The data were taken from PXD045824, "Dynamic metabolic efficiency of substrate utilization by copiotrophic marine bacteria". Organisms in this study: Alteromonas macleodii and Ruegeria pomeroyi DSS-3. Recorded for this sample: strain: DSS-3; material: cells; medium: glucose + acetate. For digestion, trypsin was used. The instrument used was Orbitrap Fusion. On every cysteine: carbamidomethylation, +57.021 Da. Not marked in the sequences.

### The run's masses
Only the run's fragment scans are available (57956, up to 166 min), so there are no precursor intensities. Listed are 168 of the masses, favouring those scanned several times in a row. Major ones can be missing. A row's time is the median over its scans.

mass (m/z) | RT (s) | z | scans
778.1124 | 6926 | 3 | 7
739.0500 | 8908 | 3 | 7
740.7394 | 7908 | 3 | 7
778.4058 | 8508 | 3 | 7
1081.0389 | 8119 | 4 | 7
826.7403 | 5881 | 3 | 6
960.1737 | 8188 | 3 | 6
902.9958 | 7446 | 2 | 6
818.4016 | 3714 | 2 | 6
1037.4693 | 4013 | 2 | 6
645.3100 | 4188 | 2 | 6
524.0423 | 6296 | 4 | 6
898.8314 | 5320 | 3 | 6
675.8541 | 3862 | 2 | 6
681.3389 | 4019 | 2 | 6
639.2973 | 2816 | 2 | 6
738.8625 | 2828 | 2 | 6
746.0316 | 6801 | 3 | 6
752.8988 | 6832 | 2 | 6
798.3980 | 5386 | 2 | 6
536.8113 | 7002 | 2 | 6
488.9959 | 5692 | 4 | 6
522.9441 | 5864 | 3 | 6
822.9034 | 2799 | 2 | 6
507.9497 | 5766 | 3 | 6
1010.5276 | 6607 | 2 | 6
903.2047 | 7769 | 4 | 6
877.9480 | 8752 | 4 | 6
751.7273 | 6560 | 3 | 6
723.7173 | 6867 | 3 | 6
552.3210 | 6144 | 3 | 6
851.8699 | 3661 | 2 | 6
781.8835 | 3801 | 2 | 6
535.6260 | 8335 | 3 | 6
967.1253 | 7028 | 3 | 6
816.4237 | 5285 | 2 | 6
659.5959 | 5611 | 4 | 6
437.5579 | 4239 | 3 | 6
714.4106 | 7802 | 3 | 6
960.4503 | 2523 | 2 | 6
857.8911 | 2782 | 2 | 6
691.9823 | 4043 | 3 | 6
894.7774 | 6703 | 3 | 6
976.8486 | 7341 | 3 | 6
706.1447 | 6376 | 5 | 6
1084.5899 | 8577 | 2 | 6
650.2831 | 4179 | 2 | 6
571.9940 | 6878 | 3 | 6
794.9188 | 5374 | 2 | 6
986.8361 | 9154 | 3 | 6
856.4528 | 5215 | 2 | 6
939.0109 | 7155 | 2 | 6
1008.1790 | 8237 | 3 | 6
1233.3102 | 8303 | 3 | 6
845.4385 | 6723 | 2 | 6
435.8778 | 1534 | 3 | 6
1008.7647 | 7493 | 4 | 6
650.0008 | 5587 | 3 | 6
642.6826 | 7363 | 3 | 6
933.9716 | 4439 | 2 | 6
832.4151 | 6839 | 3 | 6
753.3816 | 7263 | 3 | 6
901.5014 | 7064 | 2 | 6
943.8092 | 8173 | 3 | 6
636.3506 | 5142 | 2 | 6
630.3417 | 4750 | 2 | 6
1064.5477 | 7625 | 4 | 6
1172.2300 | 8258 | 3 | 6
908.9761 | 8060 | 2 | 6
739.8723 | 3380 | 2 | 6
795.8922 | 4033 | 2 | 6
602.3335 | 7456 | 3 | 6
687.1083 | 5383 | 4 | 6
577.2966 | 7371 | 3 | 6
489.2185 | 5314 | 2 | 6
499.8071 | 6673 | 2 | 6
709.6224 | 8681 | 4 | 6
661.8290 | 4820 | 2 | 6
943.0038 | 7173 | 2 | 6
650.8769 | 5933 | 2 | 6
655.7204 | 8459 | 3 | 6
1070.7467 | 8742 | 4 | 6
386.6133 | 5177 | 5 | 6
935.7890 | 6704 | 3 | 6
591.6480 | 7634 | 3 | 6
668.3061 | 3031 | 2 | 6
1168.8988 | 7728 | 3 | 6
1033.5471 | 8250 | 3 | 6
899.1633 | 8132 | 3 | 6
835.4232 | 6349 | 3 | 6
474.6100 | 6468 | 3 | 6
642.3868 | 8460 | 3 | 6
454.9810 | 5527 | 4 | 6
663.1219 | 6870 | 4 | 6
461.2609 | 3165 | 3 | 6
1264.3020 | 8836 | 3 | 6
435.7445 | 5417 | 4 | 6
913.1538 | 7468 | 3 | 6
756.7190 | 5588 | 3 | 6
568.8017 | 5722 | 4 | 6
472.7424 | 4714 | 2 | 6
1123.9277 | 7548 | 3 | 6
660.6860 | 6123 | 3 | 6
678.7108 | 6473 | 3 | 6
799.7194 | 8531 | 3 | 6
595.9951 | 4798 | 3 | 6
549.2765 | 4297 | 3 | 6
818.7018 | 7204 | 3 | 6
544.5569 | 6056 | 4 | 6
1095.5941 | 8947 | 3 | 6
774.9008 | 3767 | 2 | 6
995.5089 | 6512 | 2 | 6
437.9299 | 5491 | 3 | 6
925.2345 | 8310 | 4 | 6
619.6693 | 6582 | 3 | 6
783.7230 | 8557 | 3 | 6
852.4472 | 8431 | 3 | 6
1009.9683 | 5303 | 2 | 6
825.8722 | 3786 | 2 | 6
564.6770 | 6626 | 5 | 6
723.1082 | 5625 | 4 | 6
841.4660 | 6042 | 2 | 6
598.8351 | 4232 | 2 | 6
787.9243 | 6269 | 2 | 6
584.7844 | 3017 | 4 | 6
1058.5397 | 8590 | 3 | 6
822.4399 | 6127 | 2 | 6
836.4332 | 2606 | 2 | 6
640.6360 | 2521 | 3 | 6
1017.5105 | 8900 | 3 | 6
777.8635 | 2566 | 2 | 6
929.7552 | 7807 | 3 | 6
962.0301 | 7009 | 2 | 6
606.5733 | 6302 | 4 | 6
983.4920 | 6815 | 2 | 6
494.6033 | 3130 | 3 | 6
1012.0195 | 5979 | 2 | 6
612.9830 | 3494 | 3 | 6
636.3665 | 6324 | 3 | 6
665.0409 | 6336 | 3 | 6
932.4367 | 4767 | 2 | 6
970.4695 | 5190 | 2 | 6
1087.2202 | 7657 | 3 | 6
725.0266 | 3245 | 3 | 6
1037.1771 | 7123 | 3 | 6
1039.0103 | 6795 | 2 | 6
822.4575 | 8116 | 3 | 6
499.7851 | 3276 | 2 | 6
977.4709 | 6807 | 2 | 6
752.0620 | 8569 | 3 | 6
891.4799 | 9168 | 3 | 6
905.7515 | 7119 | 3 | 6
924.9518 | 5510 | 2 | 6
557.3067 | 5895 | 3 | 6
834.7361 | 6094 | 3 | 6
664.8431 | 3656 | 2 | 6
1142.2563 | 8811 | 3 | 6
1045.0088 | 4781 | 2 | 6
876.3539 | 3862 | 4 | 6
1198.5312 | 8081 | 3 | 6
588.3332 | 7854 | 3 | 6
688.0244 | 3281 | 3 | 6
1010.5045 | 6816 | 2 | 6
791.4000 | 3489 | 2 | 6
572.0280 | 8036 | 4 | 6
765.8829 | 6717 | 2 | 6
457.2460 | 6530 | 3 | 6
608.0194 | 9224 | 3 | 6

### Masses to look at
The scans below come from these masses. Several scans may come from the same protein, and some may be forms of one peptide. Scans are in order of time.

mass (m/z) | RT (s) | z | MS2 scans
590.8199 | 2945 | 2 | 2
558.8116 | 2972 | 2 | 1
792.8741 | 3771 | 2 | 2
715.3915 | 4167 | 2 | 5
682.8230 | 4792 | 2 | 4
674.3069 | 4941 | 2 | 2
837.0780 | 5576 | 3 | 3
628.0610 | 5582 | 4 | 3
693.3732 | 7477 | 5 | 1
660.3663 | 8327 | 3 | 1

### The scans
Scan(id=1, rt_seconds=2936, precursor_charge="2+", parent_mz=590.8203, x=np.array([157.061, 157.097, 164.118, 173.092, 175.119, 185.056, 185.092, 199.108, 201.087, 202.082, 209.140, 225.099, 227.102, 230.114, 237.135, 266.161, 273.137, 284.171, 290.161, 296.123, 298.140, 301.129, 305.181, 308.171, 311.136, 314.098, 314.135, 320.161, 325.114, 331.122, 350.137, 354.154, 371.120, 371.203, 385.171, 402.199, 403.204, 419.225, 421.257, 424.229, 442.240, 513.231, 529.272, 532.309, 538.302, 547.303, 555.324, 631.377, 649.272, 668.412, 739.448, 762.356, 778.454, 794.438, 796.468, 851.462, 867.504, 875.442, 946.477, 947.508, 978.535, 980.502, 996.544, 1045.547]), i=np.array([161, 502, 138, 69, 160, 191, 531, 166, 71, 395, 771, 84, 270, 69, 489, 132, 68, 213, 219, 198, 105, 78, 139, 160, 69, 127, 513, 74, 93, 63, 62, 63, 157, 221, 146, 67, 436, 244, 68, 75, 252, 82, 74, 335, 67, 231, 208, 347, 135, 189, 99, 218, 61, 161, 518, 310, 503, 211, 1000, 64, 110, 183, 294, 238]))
Rank 1: SPEAGALLASHK
Reliability: 0.99
Source protein: TRAP dicarboxylate transporter, DctP subunit, putative (SPO2433, Q5LQQ5)
Ion assignments:
y2 +HK 284.171
y3 +S 371.203
y4 +A 442.240
y5 +L 555.324
y6 +L 668.412
y7 +A 739.448
y8 +G 796.468
y9 +A 867.504
y10 +E 996.544
y11++ +P 547.303
b2 +SP 185.092
b3 +E 314.135
b4 +A 385.171
b6 +GA 513.231
y2-H2O 266.161
y4-H2O 424.229
y5-NH3 538.302
y8-H2O 778.454
y10-H2O 978.535
b3-H2O 296.123
a2 157.097
int(PEA) 298.140
Probably co-isolated: HVAIIMDGNGR/2 at m/z 591.81, with y1 175.119, b2 237.135, b3 308.171, y4 403.204, b4 421.257, y6 649.272, y7 762.356, y8 875.442, y9 946.477, y10 1045.547

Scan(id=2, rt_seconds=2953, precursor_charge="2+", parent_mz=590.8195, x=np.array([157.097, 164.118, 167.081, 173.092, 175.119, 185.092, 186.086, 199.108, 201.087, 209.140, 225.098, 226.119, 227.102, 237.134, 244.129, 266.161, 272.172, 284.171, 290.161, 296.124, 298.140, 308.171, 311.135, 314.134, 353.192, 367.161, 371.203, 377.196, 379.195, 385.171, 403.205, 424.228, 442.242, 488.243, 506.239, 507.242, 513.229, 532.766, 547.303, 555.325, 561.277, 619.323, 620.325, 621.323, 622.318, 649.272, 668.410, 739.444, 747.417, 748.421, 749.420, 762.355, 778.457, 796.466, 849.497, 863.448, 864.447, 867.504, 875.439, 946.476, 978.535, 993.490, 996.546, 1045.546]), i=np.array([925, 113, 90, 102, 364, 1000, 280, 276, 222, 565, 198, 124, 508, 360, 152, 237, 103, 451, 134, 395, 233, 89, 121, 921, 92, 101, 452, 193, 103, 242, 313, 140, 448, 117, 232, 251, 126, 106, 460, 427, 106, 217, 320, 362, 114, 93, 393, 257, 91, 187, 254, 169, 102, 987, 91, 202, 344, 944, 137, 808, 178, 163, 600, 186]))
The same precursor as scan 1 and at about the same time. Recurring here: that scan's y4, y5, y6, y7, y8, y9, y10 and y11++.
Rank 1: SPEAGALLASHK
Reliability: 0.99
Source protein: TRAP dicarboxylate transporter, DctP subunit, putative (SPO2433, Q5LQQ5)
Ion assignments:
y2 +HK 284.171
y3 +S 371.203
y4 +A 442.242
y5 +L 555.325
y6 +L 668.410
y7 +A 739.444
y8 +G 796.466
y9 +A 867.504
y10 +E 996.546
y11++ +P 547.303
b2 +SP 185.092
b3 +E 314.134
b4 +A 385.171
b6 +GA 513.229
y2-H2O 266.161
y3-H2O 353.192
y4-H2O 424.228
y8-H2O 778.457
y9-H2O 849.497
y10-H2O 978.535
b2-H2O 167.081
b3-H2O 296.124
b4-H2O 367.161
a2 157.097
int(EA-CO) 173.092
int(PE-CO) 199.108
int(EA) 201.087
int(SH) 225.098
int(PE) 227.102
int(PEA) 298.140
Probably co-isolated: HVAIIMDGNGR/2 at m/z 591.81, with y1 175.119, b2 237.134, b3 308.171, y4 403.205, y6 649.272, y7 762.355, y8 875.439, y9 946.476, y10 1045.546

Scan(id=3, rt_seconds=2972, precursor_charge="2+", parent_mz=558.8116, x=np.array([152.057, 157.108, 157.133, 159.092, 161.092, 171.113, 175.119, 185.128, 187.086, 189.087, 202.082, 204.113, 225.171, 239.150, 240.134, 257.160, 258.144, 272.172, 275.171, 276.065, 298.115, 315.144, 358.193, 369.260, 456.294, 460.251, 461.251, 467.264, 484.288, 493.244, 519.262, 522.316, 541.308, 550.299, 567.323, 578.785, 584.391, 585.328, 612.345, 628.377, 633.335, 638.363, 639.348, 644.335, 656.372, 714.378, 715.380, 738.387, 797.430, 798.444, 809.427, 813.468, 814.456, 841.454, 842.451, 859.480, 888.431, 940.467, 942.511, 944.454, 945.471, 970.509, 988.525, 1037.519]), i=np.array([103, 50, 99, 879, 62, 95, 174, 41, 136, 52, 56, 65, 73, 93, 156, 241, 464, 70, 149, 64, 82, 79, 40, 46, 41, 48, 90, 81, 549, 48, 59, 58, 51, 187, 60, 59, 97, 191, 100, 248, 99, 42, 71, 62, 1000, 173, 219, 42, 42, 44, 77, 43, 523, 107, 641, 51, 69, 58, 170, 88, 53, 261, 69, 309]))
Rank 1: RIVDTAWQK
Reliability: 0.99
Source protein: TRAP dicarboxylate transporter, DctP subunit, putative (SPO2433, Q5LQQ5)
Ion assignments:
y2 +QK 275.171
y3 +W 461.251
y5 +TA 633.335
b3 +RIV 369.260
b4 +D 484.288
b6 +TA 656.372
b7 +W 842.451
b8 +Q 970.509
y2-H2O 257.160
y2-NH3 258.144
y8-H2O 942.511
b4-NH3 467.264
b5-H2O 567.323
b6-H2O 638.363
b6-NH3 639.348
a4 456.294
a6 628.377
a7 814.456
parent-NH3++ 550.299
int(WQ) 315.144
imm W 159.092
Probably co-isolated: STSNIHPMASEHLPR/3 at m/z 559.61, with y1 175.119, b2 189.087, y2 272.172, y4 522.316, y6 738.387, y7 809.427, y8 940.467, y9 1037.519

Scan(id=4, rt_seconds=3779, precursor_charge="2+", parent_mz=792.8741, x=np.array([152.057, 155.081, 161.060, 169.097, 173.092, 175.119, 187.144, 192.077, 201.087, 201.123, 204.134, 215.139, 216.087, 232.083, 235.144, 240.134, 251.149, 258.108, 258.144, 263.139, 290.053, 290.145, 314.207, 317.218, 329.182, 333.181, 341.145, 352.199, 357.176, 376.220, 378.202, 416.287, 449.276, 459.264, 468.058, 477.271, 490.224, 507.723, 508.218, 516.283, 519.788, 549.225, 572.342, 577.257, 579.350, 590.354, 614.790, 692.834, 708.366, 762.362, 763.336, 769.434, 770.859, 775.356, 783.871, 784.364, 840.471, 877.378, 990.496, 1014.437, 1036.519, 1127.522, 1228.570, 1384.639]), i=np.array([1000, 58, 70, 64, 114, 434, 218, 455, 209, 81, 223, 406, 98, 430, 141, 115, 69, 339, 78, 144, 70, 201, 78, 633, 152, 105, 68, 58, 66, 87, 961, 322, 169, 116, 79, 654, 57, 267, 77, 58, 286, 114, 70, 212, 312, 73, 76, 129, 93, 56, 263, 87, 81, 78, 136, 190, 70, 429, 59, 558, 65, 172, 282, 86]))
Rank 1: AEGVTLHNWSAEDR
Reliability: 0.99
Source protein: TRAP dicarboxylate transporter, DctP subunit, putative (SPO2433, Q5LQQ5)
Ion assignments:
y1 +R 175.119
y2 +D 290.145
y4 +AE 490.224
y5 +S 577.257
y6 +W 763.336
y7 +N 877.378
y8 +H 1014.437
y8++ 507.723
y9 +L 1127.522
y10 +T 1228.570
y10++ 614.790
y12++ +GV 692.834
b2 +AE 201.087
b3 +G 258.108
b4 +V 357.176
b7 +TLH 708.366
a2 173.092
a4 329.182
parent-H2O++ 783.871
parent-NH3++ 784.364
int(GVT-H2O) 240.134
int(GVT) 258.144
int(VTL) 314.207
int(TLH) 352.199

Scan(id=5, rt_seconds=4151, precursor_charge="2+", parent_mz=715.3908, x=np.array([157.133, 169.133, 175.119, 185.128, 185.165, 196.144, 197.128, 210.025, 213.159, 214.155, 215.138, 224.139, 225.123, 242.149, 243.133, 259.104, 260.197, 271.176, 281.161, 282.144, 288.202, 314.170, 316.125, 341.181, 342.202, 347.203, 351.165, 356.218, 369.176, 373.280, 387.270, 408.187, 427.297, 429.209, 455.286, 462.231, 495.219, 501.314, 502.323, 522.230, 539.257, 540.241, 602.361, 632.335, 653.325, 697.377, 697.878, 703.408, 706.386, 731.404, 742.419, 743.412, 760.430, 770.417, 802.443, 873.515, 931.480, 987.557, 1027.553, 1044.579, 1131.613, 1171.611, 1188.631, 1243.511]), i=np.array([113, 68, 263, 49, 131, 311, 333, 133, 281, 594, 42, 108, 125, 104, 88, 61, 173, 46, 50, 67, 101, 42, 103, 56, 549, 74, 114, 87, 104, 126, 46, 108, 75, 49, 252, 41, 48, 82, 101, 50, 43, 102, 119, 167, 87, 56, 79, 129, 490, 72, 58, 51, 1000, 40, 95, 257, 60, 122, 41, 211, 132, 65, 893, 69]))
Rank 1: QIGSGNIGTTNVLR
Reliability: 0.99
Source protein: Glycerol-3-phosphate acyltransferase (plsY, Q5LX62)
Ion assignments:
y1 +R 175.119
y2 +L 288.202
y3 +V 387.270
y4 +N 501.314
y5 +T 602.361
y6 +T 703.408
y7 +G 760.430
y8 +I 873.515
y9 +N 987.557
y10 +G 1044.579
y11 +S 1131.613
y12 +G 1188.631
b2 +QI 242.149
y7-H2O 742.419
y10-NH3 1027.553
y12-NH3 1171.611
b2-H2O 224.139
b2-NH3 225.123
b3-H2O 281.161
b3-NH3 282.144
b4-NH3 369.176
b6-H2O 539.257
b6-NH3 540.241
b7-NH3 653.325
a2 214.155
a3 271.176
parent-H2O++ 706.386
int(VL-CO) 185.165
int(VL) 213.159
int(SGN) 259.104
int(GSGN) 316.125

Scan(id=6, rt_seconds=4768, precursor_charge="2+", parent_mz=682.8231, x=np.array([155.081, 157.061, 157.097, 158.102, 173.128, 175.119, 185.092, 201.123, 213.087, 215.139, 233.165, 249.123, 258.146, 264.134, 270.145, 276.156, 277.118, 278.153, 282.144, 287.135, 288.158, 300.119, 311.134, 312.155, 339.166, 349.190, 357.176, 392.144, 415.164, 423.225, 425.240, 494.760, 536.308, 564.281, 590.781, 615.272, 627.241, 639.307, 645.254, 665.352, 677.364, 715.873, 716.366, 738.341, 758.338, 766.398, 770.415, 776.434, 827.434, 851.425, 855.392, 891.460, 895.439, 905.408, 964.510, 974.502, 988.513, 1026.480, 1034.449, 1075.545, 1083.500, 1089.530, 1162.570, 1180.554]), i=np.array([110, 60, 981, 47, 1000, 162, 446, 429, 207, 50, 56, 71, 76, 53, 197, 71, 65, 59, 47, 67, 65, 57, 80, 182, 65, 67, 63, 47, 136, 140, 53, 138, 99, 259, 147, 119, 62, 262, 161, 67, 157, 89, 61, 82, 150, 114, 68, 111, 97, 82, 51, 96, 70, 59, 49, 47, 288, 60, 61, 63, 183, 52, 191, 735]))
Rank 1: SPPGMETEIFEK
Reliability: 0.99
Source protein: TRAP dicarboxylate transporter, DctP subunit, putative (SPO2433, Q5LQQ5)
Ion assignments:
y2 +EK 276.156
y3 +F 423.225
y4 +I 536.308
y5 +E 665.352
y6 +T 766.398
y7 +E 895.439
y8 +M 1026.480
y9 +G 1083.500
y10 +P 1180.554
y10++ 590.781
y11++ +P 639.307
b2 +SP 185.092
b3 +P 282.144
b4 +G 339.166
y2-H2O 258.146
b3-H2O 264.134
a2 157.097
int(PGME) 415.164
int(PGMETE) 645.254
a2 isotope 158.102
Probably co-isolated: SLSSPDVISQAMK/2 at m/z 681.85, with b2 201.123, y2 278.153, b3 288.158, y3 349.190, y5 564.281, y6 677.364, y7 776.434, y8 891.460, y9 988.513, y10 1075.545, y11 1162.570

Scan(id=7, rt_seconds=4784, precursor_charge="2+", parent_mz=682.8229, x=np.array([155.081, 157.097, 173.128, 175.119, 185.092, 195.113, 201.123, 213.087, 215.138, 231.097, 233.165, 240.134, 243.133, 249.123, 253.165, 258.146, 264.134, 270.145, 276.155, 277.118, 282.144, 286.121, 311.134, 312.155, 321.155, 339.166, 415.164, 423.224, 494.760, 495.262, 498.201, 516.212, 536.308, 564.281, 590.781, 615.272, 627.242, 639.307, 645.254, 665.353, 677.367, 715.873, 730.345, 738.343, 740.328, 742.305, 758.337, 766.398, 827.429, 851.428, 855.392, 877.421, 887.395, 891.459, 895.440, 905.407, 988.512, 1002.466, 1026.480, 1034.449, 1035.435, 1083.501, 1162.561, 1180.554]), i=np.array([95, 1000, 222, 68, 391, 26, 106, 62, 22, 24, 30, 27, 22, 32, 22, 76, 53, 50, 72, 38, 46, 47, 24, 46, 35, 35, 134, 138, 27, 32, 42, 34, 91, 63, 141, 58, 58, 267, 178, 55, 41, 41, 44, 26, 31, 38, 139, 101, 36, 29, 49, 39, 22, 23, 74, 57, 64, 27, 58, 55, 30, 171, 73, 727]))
Same precursor as scan 6 and at about the same time. Shared peaks include scan 6's y5, y6, y7, y8, y9, y10, y10++ and y11++.
Rank 1: SPPGMETEIFEK
Reliability: 0.99
Source protein: TRAP dicarboxylate transporter, DctP subunit, putative (SPO2433, Q5LQQ5)
Ion assignments:
y2 +EK 276.155
y3 +F 423.224
y4 +I 536.308
y5 +E 665.353
y6 +T 766.398
y7 +E 895.440
y8 +M 1026.480
y9 +G 1083.501
y10 +P 1180.554
y10++ 590.781
y11++ +P 639.307
b2 +SP 185.092
b3 +P 282.144
b4 +G 339.166
y2-H2O 258.146
y7-H2O 877.421
b3-H2O 264.134
b4-H2O 321.155
a2 157.097
int(PG) 155.081
int(PP) 195.113
int(ET-H2O) 213.087
int(EI-CO) 215.138
int(ET) 231.097
int(EI) 243.133
int(FE-CO) 249.123
int(FE) 277.118
int(PGM) 286.121
int(PGME) 415.164
int(PGMET) 516.212
int(PGMETE) 645.254
Probably co-isolated: SLSSPDVISQAMK/2 at m/z 681.85, with b2 201.123, y5 564.281, y6 677.367, y8 891.459, y9 988.512

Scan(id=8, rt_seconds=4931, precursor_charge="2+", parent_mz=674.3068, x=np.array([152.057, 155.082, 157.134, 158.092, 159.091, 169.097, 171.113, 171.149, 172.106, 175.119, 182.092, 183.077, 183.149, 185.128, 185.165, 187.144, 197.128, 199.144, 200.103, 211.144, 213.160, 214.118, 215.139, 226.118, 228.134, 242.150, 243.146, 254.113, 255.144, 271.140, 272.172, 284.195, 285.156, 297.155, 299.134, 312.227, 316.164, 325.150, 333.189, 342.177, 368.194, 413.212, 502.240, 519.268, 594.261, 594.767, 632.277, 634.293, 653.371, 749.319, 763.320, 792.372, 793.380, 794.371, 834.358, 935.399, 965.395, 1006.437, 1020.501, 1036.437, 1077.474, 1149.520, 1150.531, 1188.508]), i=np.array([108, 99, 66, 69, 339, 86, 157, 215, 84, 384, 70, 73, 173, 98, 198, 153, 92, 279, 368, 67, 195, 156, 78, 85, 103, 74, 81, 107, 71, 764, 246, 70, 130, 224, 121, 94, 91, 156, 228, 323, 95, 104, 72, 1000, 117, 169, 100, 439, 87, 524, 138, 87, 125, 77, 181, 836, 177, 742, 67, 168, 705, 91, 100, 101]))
Rank 1: AAQAAWDDWGTR
Reliability: 0.99
Source protein: TRAP dicarboxylate transporter, DctP subunit, putative (SPO2433, Q5LQQ5)
Ion assignments:
y1 +R 175.119
y3 +GT 333.189
y4 +W 519.268
y5 +D 634.293
y6 +D 749.319
y7 +W 935.399
y8 +A 1006.437
y9 +A 1077.474
b3 +AAQ 271.140
b4 +A 342.177
b5 +A 413.212
y1-NH3 158.092
y3-NH3 316.164
y4-NH3 502.240
y10-NH3 1188.508
y10-H2O++ 594.261
b3-NH3 254.113
b4-NH3 325.150
a3 243.146
int(AQ-CO) 172.106
int(AQ) 200.103
imm W 159.091
y10-H2O++ isotope 594.767
Probably co-isolated: VVIAMAMACEPR/2 at m/z 674.33, with b2 199.144, y2 272.172, b3 312.227, y5 632.277, y6 763.320, y7 834.358, y8 965.395, y9 1036.437, y10 1149.520

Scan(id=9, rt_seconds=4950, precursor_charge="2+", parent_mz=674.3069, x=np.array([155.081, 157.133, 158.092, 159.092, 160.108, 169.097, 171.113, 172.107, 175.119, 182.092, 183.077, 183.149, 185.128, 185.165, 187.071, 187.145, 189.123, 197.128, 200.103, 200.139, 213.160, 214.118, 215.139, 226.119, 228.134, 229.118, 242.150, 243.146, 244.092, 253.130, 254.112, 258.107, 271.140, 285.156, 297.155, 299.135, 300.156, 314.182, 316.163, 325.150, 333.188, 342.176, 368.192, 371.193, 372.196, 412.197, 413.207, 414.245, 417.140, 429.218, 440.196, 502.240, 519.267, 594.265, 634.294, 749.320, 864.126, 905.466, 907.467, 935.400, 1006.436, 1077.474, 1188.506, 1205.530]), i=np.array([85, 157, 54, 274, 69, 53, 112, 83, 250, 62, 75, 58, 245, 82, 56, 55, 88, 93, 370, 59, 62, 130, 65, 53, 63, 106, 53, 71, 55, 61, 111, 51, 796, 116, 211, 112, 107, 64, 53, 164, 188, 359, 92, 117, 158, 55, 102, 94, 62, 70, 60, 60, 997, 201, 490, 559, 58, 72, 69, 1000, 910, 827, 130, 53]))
Same precursor as scan 8 and at about the same time. Shared peaks include scan 8's y1, y3, y4, y5, y6, y7, y8 and y9.
Rank 1: AAQAAWDDWGTR
Reliability: 0.99
Source protein: TRAP dicarboxylate transporter, DctP subunit, putative (SPO2433, Q5LQQ5)
Ion assignments:
y1 +R 175.119
y3 +GT 333.188
y4 +W 519.267
y5 +D 634.294
y6 +D 749.320
y7 +W 935.400
y8 +A 1006.436
y9 +A 1077.474
y10 +Q 1205.530
b3 +AAQ 271.140
b4 +A 342.176
y1-NH3 158.092
y3-NH3 316.163
y4-NH3 502.240
y10-NH3 1188.506
y10-H2O++ 594.265
b3-H2O 253.130
b3-NH3 254.112
b4-NH3 325.150
a3 243.146
a4 314.182
int(AQ-CO) 172.107
int(AQ) 200.103
int(WDD) 417.140
imm W 159.092

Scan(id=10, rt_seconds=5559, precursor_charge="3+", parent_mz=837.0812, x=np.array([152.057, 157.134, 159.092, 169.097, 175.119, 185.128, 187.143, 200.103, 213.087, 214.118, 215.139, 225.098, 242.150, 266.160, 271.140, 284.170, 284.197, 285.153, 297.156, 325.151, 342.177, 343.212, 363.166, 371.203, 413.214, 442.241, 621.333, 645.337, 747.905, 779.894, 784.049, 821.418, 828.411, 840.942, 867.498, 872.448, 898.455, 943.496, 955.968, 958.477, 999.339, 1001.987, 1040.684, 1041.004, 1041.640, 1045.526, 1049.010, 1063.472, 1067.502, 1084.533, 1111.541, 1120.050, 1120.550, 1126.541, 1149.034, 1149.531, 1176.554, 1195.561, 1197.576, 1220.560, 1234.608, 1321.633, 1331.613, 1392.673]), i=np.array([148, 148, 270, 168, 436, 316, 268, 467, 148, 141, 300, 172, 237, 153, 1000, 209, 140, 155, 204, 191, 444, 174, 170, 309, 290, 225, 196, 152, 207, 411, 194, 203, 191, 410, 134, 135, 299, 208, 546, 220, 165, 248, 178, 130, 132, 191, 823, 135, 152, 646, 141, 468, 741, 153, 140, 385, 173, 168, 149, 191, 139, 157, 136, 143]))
Relative to scan 8, this peptide measures about 1161.62 Da heavier. Recurring here: that scan's b3, b4 and b5.
Rank 1: AAQAAWDDWGTRSPEAGALLASHK
Reliability: 0.90
Source protein: TRAP dicarboxylate transporter, DctP subunit, putative (SPO2433, Q5LQQ5)
Ion assignments:
y2 +HK 284.170
y3 +S 371.203
y4 +A 442.241
y9 867.498
y15++ 747.905
y16++ +W 840.942
y17++ +D 898.455
y18++ +D 955.968
y19++ +W 1049.010
y20++ +A 1084.533
y21++ +A 1120.050
b3 +AAQ 271.140
b4 +A 342.177
b5 +A 413.214
y2-H2O 266.160
y21-NH3++ 1111.541
b4-NH3 325.151
int(AL-CO) 157.134
int(AL) 185.128
int(AQ) 200.103
int(SH) 225.098
int(GAL) 242.150
imm W 159.092
y21++ isotope 1120.550

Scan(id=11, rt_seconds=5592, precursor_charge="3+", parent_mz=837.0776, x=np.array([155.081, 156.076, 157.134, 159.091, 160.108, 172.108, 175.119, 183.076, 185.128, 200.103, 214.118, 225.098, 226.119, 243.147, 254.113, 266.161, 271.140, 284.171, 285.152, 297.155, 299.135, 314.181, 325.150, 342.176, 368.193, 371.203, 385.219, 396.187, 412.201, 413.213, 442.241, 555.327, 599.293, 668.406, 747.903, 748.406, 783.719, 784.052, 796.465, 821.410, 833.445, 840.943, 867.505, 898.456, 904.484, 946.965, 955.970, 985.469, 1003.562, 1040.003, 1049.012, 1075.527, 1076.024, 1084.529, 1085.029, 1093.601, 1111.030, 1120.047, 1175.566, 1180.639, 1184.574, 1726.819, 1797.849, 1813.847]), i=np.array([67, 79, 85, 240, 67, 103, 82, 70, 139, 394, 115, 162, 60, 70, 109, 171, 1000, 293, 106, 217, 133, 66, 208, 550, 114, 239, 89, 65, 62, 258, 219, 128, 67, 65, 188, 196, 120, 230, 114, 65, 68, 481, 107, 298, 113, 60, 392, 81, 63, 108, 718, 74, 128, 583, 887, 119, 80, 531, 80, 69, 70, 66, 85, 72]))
Same precursor as scan 10. Shared peaks include that scan's y9, y15++, y16++, y17++, y18++, y19++, y20++ and y21++.
Rank 1: AAQAAWDDWGTRSPEAGALLASHK
Reliability: 0.98
Source protein: TRAP dicarboxylate transporter, DctP subunit, putative (SPO2433, Q5LQQ5)
Ion assignments:
y2 +HK 284.171
y3 +S 371.203
y4 +A 442.241
y5 +L 555.327
y6 +L 668.406
y8 +GA 796.465
y9 +A 867.505
y11 +PE 1093.601
y12 +S 1180.639
y15++ +GTR 747.903
y16++ +W 840.943
y17++ +D 898.456
y18++ +D 955.970
y19++ +W 1049.012
y20++ +A 1084.529
y21++ +A 1120.047
b3 +AAQ 271.140
b4 +A 342.176
b5 +A 413.213
b6 +W 599.293
y2-H2O 266.161
y18-H2O++ 946.965
y19-H2O++ 1040.003
y20-H2O++ 1075.527
y20-NH3++ 1076.024
y22-NH3++ 1175.566
b3-NH3 254.113
b4-NH3 325.150
b5-NH3 396.187
a3 243.147
a4 314.181
a5 385.219
int(AL-CO) 157.134
int(AQ-CO) 172.108
int(AL) 185.128
int(AQ) 200.103
int(SH) 225.098
imm W 159.091
y15++ isotope 748.406
y20++ isotope 1085.029

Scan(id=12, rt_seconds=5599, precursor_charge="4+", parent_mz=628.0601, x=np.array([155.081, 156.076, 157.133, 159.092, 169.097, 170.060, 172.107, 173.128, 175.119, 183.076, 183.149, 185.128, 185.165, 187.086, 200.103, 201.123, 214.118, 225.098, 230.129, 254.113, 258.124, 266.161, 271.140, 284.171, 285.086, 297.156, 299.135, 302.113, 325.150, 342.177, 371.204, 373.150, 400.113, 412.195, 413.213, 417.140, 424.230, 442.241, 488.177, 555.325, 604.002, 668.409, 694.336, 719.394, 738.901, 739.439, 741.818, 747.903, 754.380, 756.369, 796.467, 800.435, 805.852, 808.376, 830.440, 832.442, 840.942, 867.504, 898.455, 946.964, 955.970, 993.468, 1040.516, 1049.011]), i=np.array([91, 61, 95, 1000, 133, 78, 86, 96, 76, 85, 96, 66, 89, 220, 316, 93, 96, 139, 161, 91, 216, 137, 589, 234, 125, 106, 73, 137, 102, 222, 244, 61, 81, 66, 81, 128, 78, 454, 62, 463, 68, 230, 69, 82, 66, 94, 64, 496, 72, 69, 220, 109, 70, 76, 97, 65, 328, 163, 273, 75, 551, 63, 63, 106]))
The same neutral mass as scan 11, in a different charge state and at about the same time. Recurring here: scan 11's y6, y8, y9, y15++, y16++, y17++, y18++ and y19++.
Rank 1: AAQAAWDDWGTRSPEAGALLASHK
Reliability: 0.98
Source protein: TRAP dicarboxylate transporter, DctP subunit, putative (SPO2433, Q5LQQ5)
Ion assignments:
y2 +HK 284.171
y3 +S 371.204
y4 +A 442.241
y5 +L 555.325
y6 +L 668.409
y7 +A 739.439
y8 +G 796.467
y8+++ 266.161
y9 +A 867.504
y14++ 719.394
y15++ +G 747.903
y16++ +W 840.942
y17++ +D 898.455
y18++ +D 955.970
y19++ +W 1049.011
b3 +AAQ 271.140
b4 +A 342.177
b5 +A 413.213
y4-H2O 424.230
y15-H2O++ 738.901
y18-H2O++ 946.964
b3-NH3 254.113
b4-NH3 325.150
int(AL-CO) 157.133
int(AQ-CO) 172.107
int(AL) 185.128
int(AQ) 200.103
int(SH) 225.098
int(AW-CO) 230.129
int(AW) 258.124
int(WD) 302.113
int(AWD) 373.150
int(WDD) 417.140
int(AWDD) 488.177
imm W 159.092

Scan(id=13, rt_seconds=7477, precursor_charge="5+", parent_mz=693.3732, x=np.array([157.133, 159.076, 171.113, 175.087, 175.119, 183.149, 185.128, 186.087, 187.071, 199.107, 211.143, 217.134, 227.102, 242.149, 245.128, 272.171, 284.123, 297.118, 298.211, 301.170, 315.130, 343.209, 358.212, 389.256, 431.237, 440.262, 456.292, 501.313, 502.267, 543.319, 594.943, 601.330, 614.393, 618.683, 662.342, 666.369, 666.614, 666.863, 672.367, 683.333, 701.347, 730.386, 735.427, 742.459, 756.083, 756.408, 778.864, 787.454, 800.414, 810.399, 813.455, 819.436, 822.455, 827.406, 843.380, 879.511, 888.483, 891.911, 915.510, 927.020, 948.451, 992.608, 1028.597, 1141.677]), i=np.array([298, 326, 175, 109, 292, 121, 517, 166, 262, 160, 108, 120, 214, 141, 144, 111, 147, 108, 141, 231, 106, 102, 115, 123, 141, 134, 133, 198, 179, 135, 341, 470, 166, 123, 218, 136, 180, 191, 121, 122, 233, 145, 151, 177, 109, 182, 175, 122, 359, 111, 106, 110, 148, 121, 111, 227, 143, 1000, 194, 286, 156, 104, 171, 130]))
Rank 1: unknown

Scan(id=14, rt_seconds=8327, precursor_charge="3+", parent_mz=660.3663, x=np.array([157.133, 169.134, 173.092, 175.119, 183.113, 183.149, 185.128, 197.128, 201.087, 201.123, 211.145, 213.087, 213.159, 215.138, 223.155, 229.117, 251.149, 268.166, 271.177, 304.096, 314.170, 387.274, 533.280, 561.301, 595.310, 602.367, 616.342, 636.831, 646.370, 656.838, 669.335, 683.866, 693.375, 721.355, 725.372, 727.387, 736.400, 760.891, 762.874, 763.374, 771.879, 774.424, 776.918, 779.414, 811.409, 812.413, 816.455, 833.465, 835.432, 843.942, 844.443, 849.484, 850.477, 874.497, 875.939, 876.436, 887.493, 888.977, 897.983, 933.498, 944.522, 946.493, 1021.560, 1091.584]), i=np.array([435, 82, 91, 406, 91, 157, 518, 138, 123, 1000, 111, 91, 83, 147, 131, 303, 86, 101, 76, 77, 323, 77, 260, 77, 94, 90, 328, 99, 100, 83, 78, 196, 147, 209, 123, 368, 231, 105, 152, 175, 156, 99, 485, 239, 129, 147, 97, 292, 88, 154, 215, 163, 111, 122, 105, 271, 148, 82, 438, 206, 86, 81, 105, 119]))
Rank 1: no confident match

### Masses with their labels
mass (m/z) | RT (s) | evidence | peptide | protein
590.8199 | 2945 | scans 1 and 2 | SPEAGALLASHK | TRAP dicarboxylate transporter, DctP subunit, putative (Q5LQQ5)
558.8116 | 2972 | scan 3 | RIVDTAWQK | TRAP dicarboxylate transporter, DctP subunit, putative (Q5LQQ5)
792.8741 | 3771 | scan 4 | AEGVTLHNWSAEDR | TRAP dicarboxylate transporter, DctP subunit, putative (Q5LQQ5)
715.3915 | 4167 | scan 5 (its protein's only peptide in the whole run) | QIGSGNIGTTNVLR | plsY (rests on one peptide)
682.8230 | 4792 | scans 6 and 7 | SPPGMETEIFEK | TRAP dicarboxylate transporter, DctP subunit, putative (Q5LQQ5)
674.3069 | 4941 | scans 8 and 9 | AAQAAWDDWGTR | TRAP dicarboxylate transporter, DctP subunit, putative (Q5LQQ5)
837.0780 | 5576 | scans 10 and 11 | AAQAAWDDWGTRSPEAGALLASHK | TRAP dicarboxylate transporter, DctP subunit, putative (Q5LQQ5)
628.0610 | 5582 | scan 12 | AAQAAWDDWGTRSPEAGALLASHK | TRAP dicarboxylate transporter, DctP subunit, putative (Q5LQQ5)
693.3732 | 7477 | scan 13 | no label | -
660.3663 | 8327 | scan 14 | no label | -

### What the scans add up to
- Scans 1, 2, 3, 4, 6, 7, 8, 9, 10, 11 and 12: 6 peptides of TRAP dicarboxylate transporter, DctP subunit, putative (SPO2433, Q5LQQ5). These scans cover residues 223-234, 308-316, 338-351 and 357-380 of its 390 residues.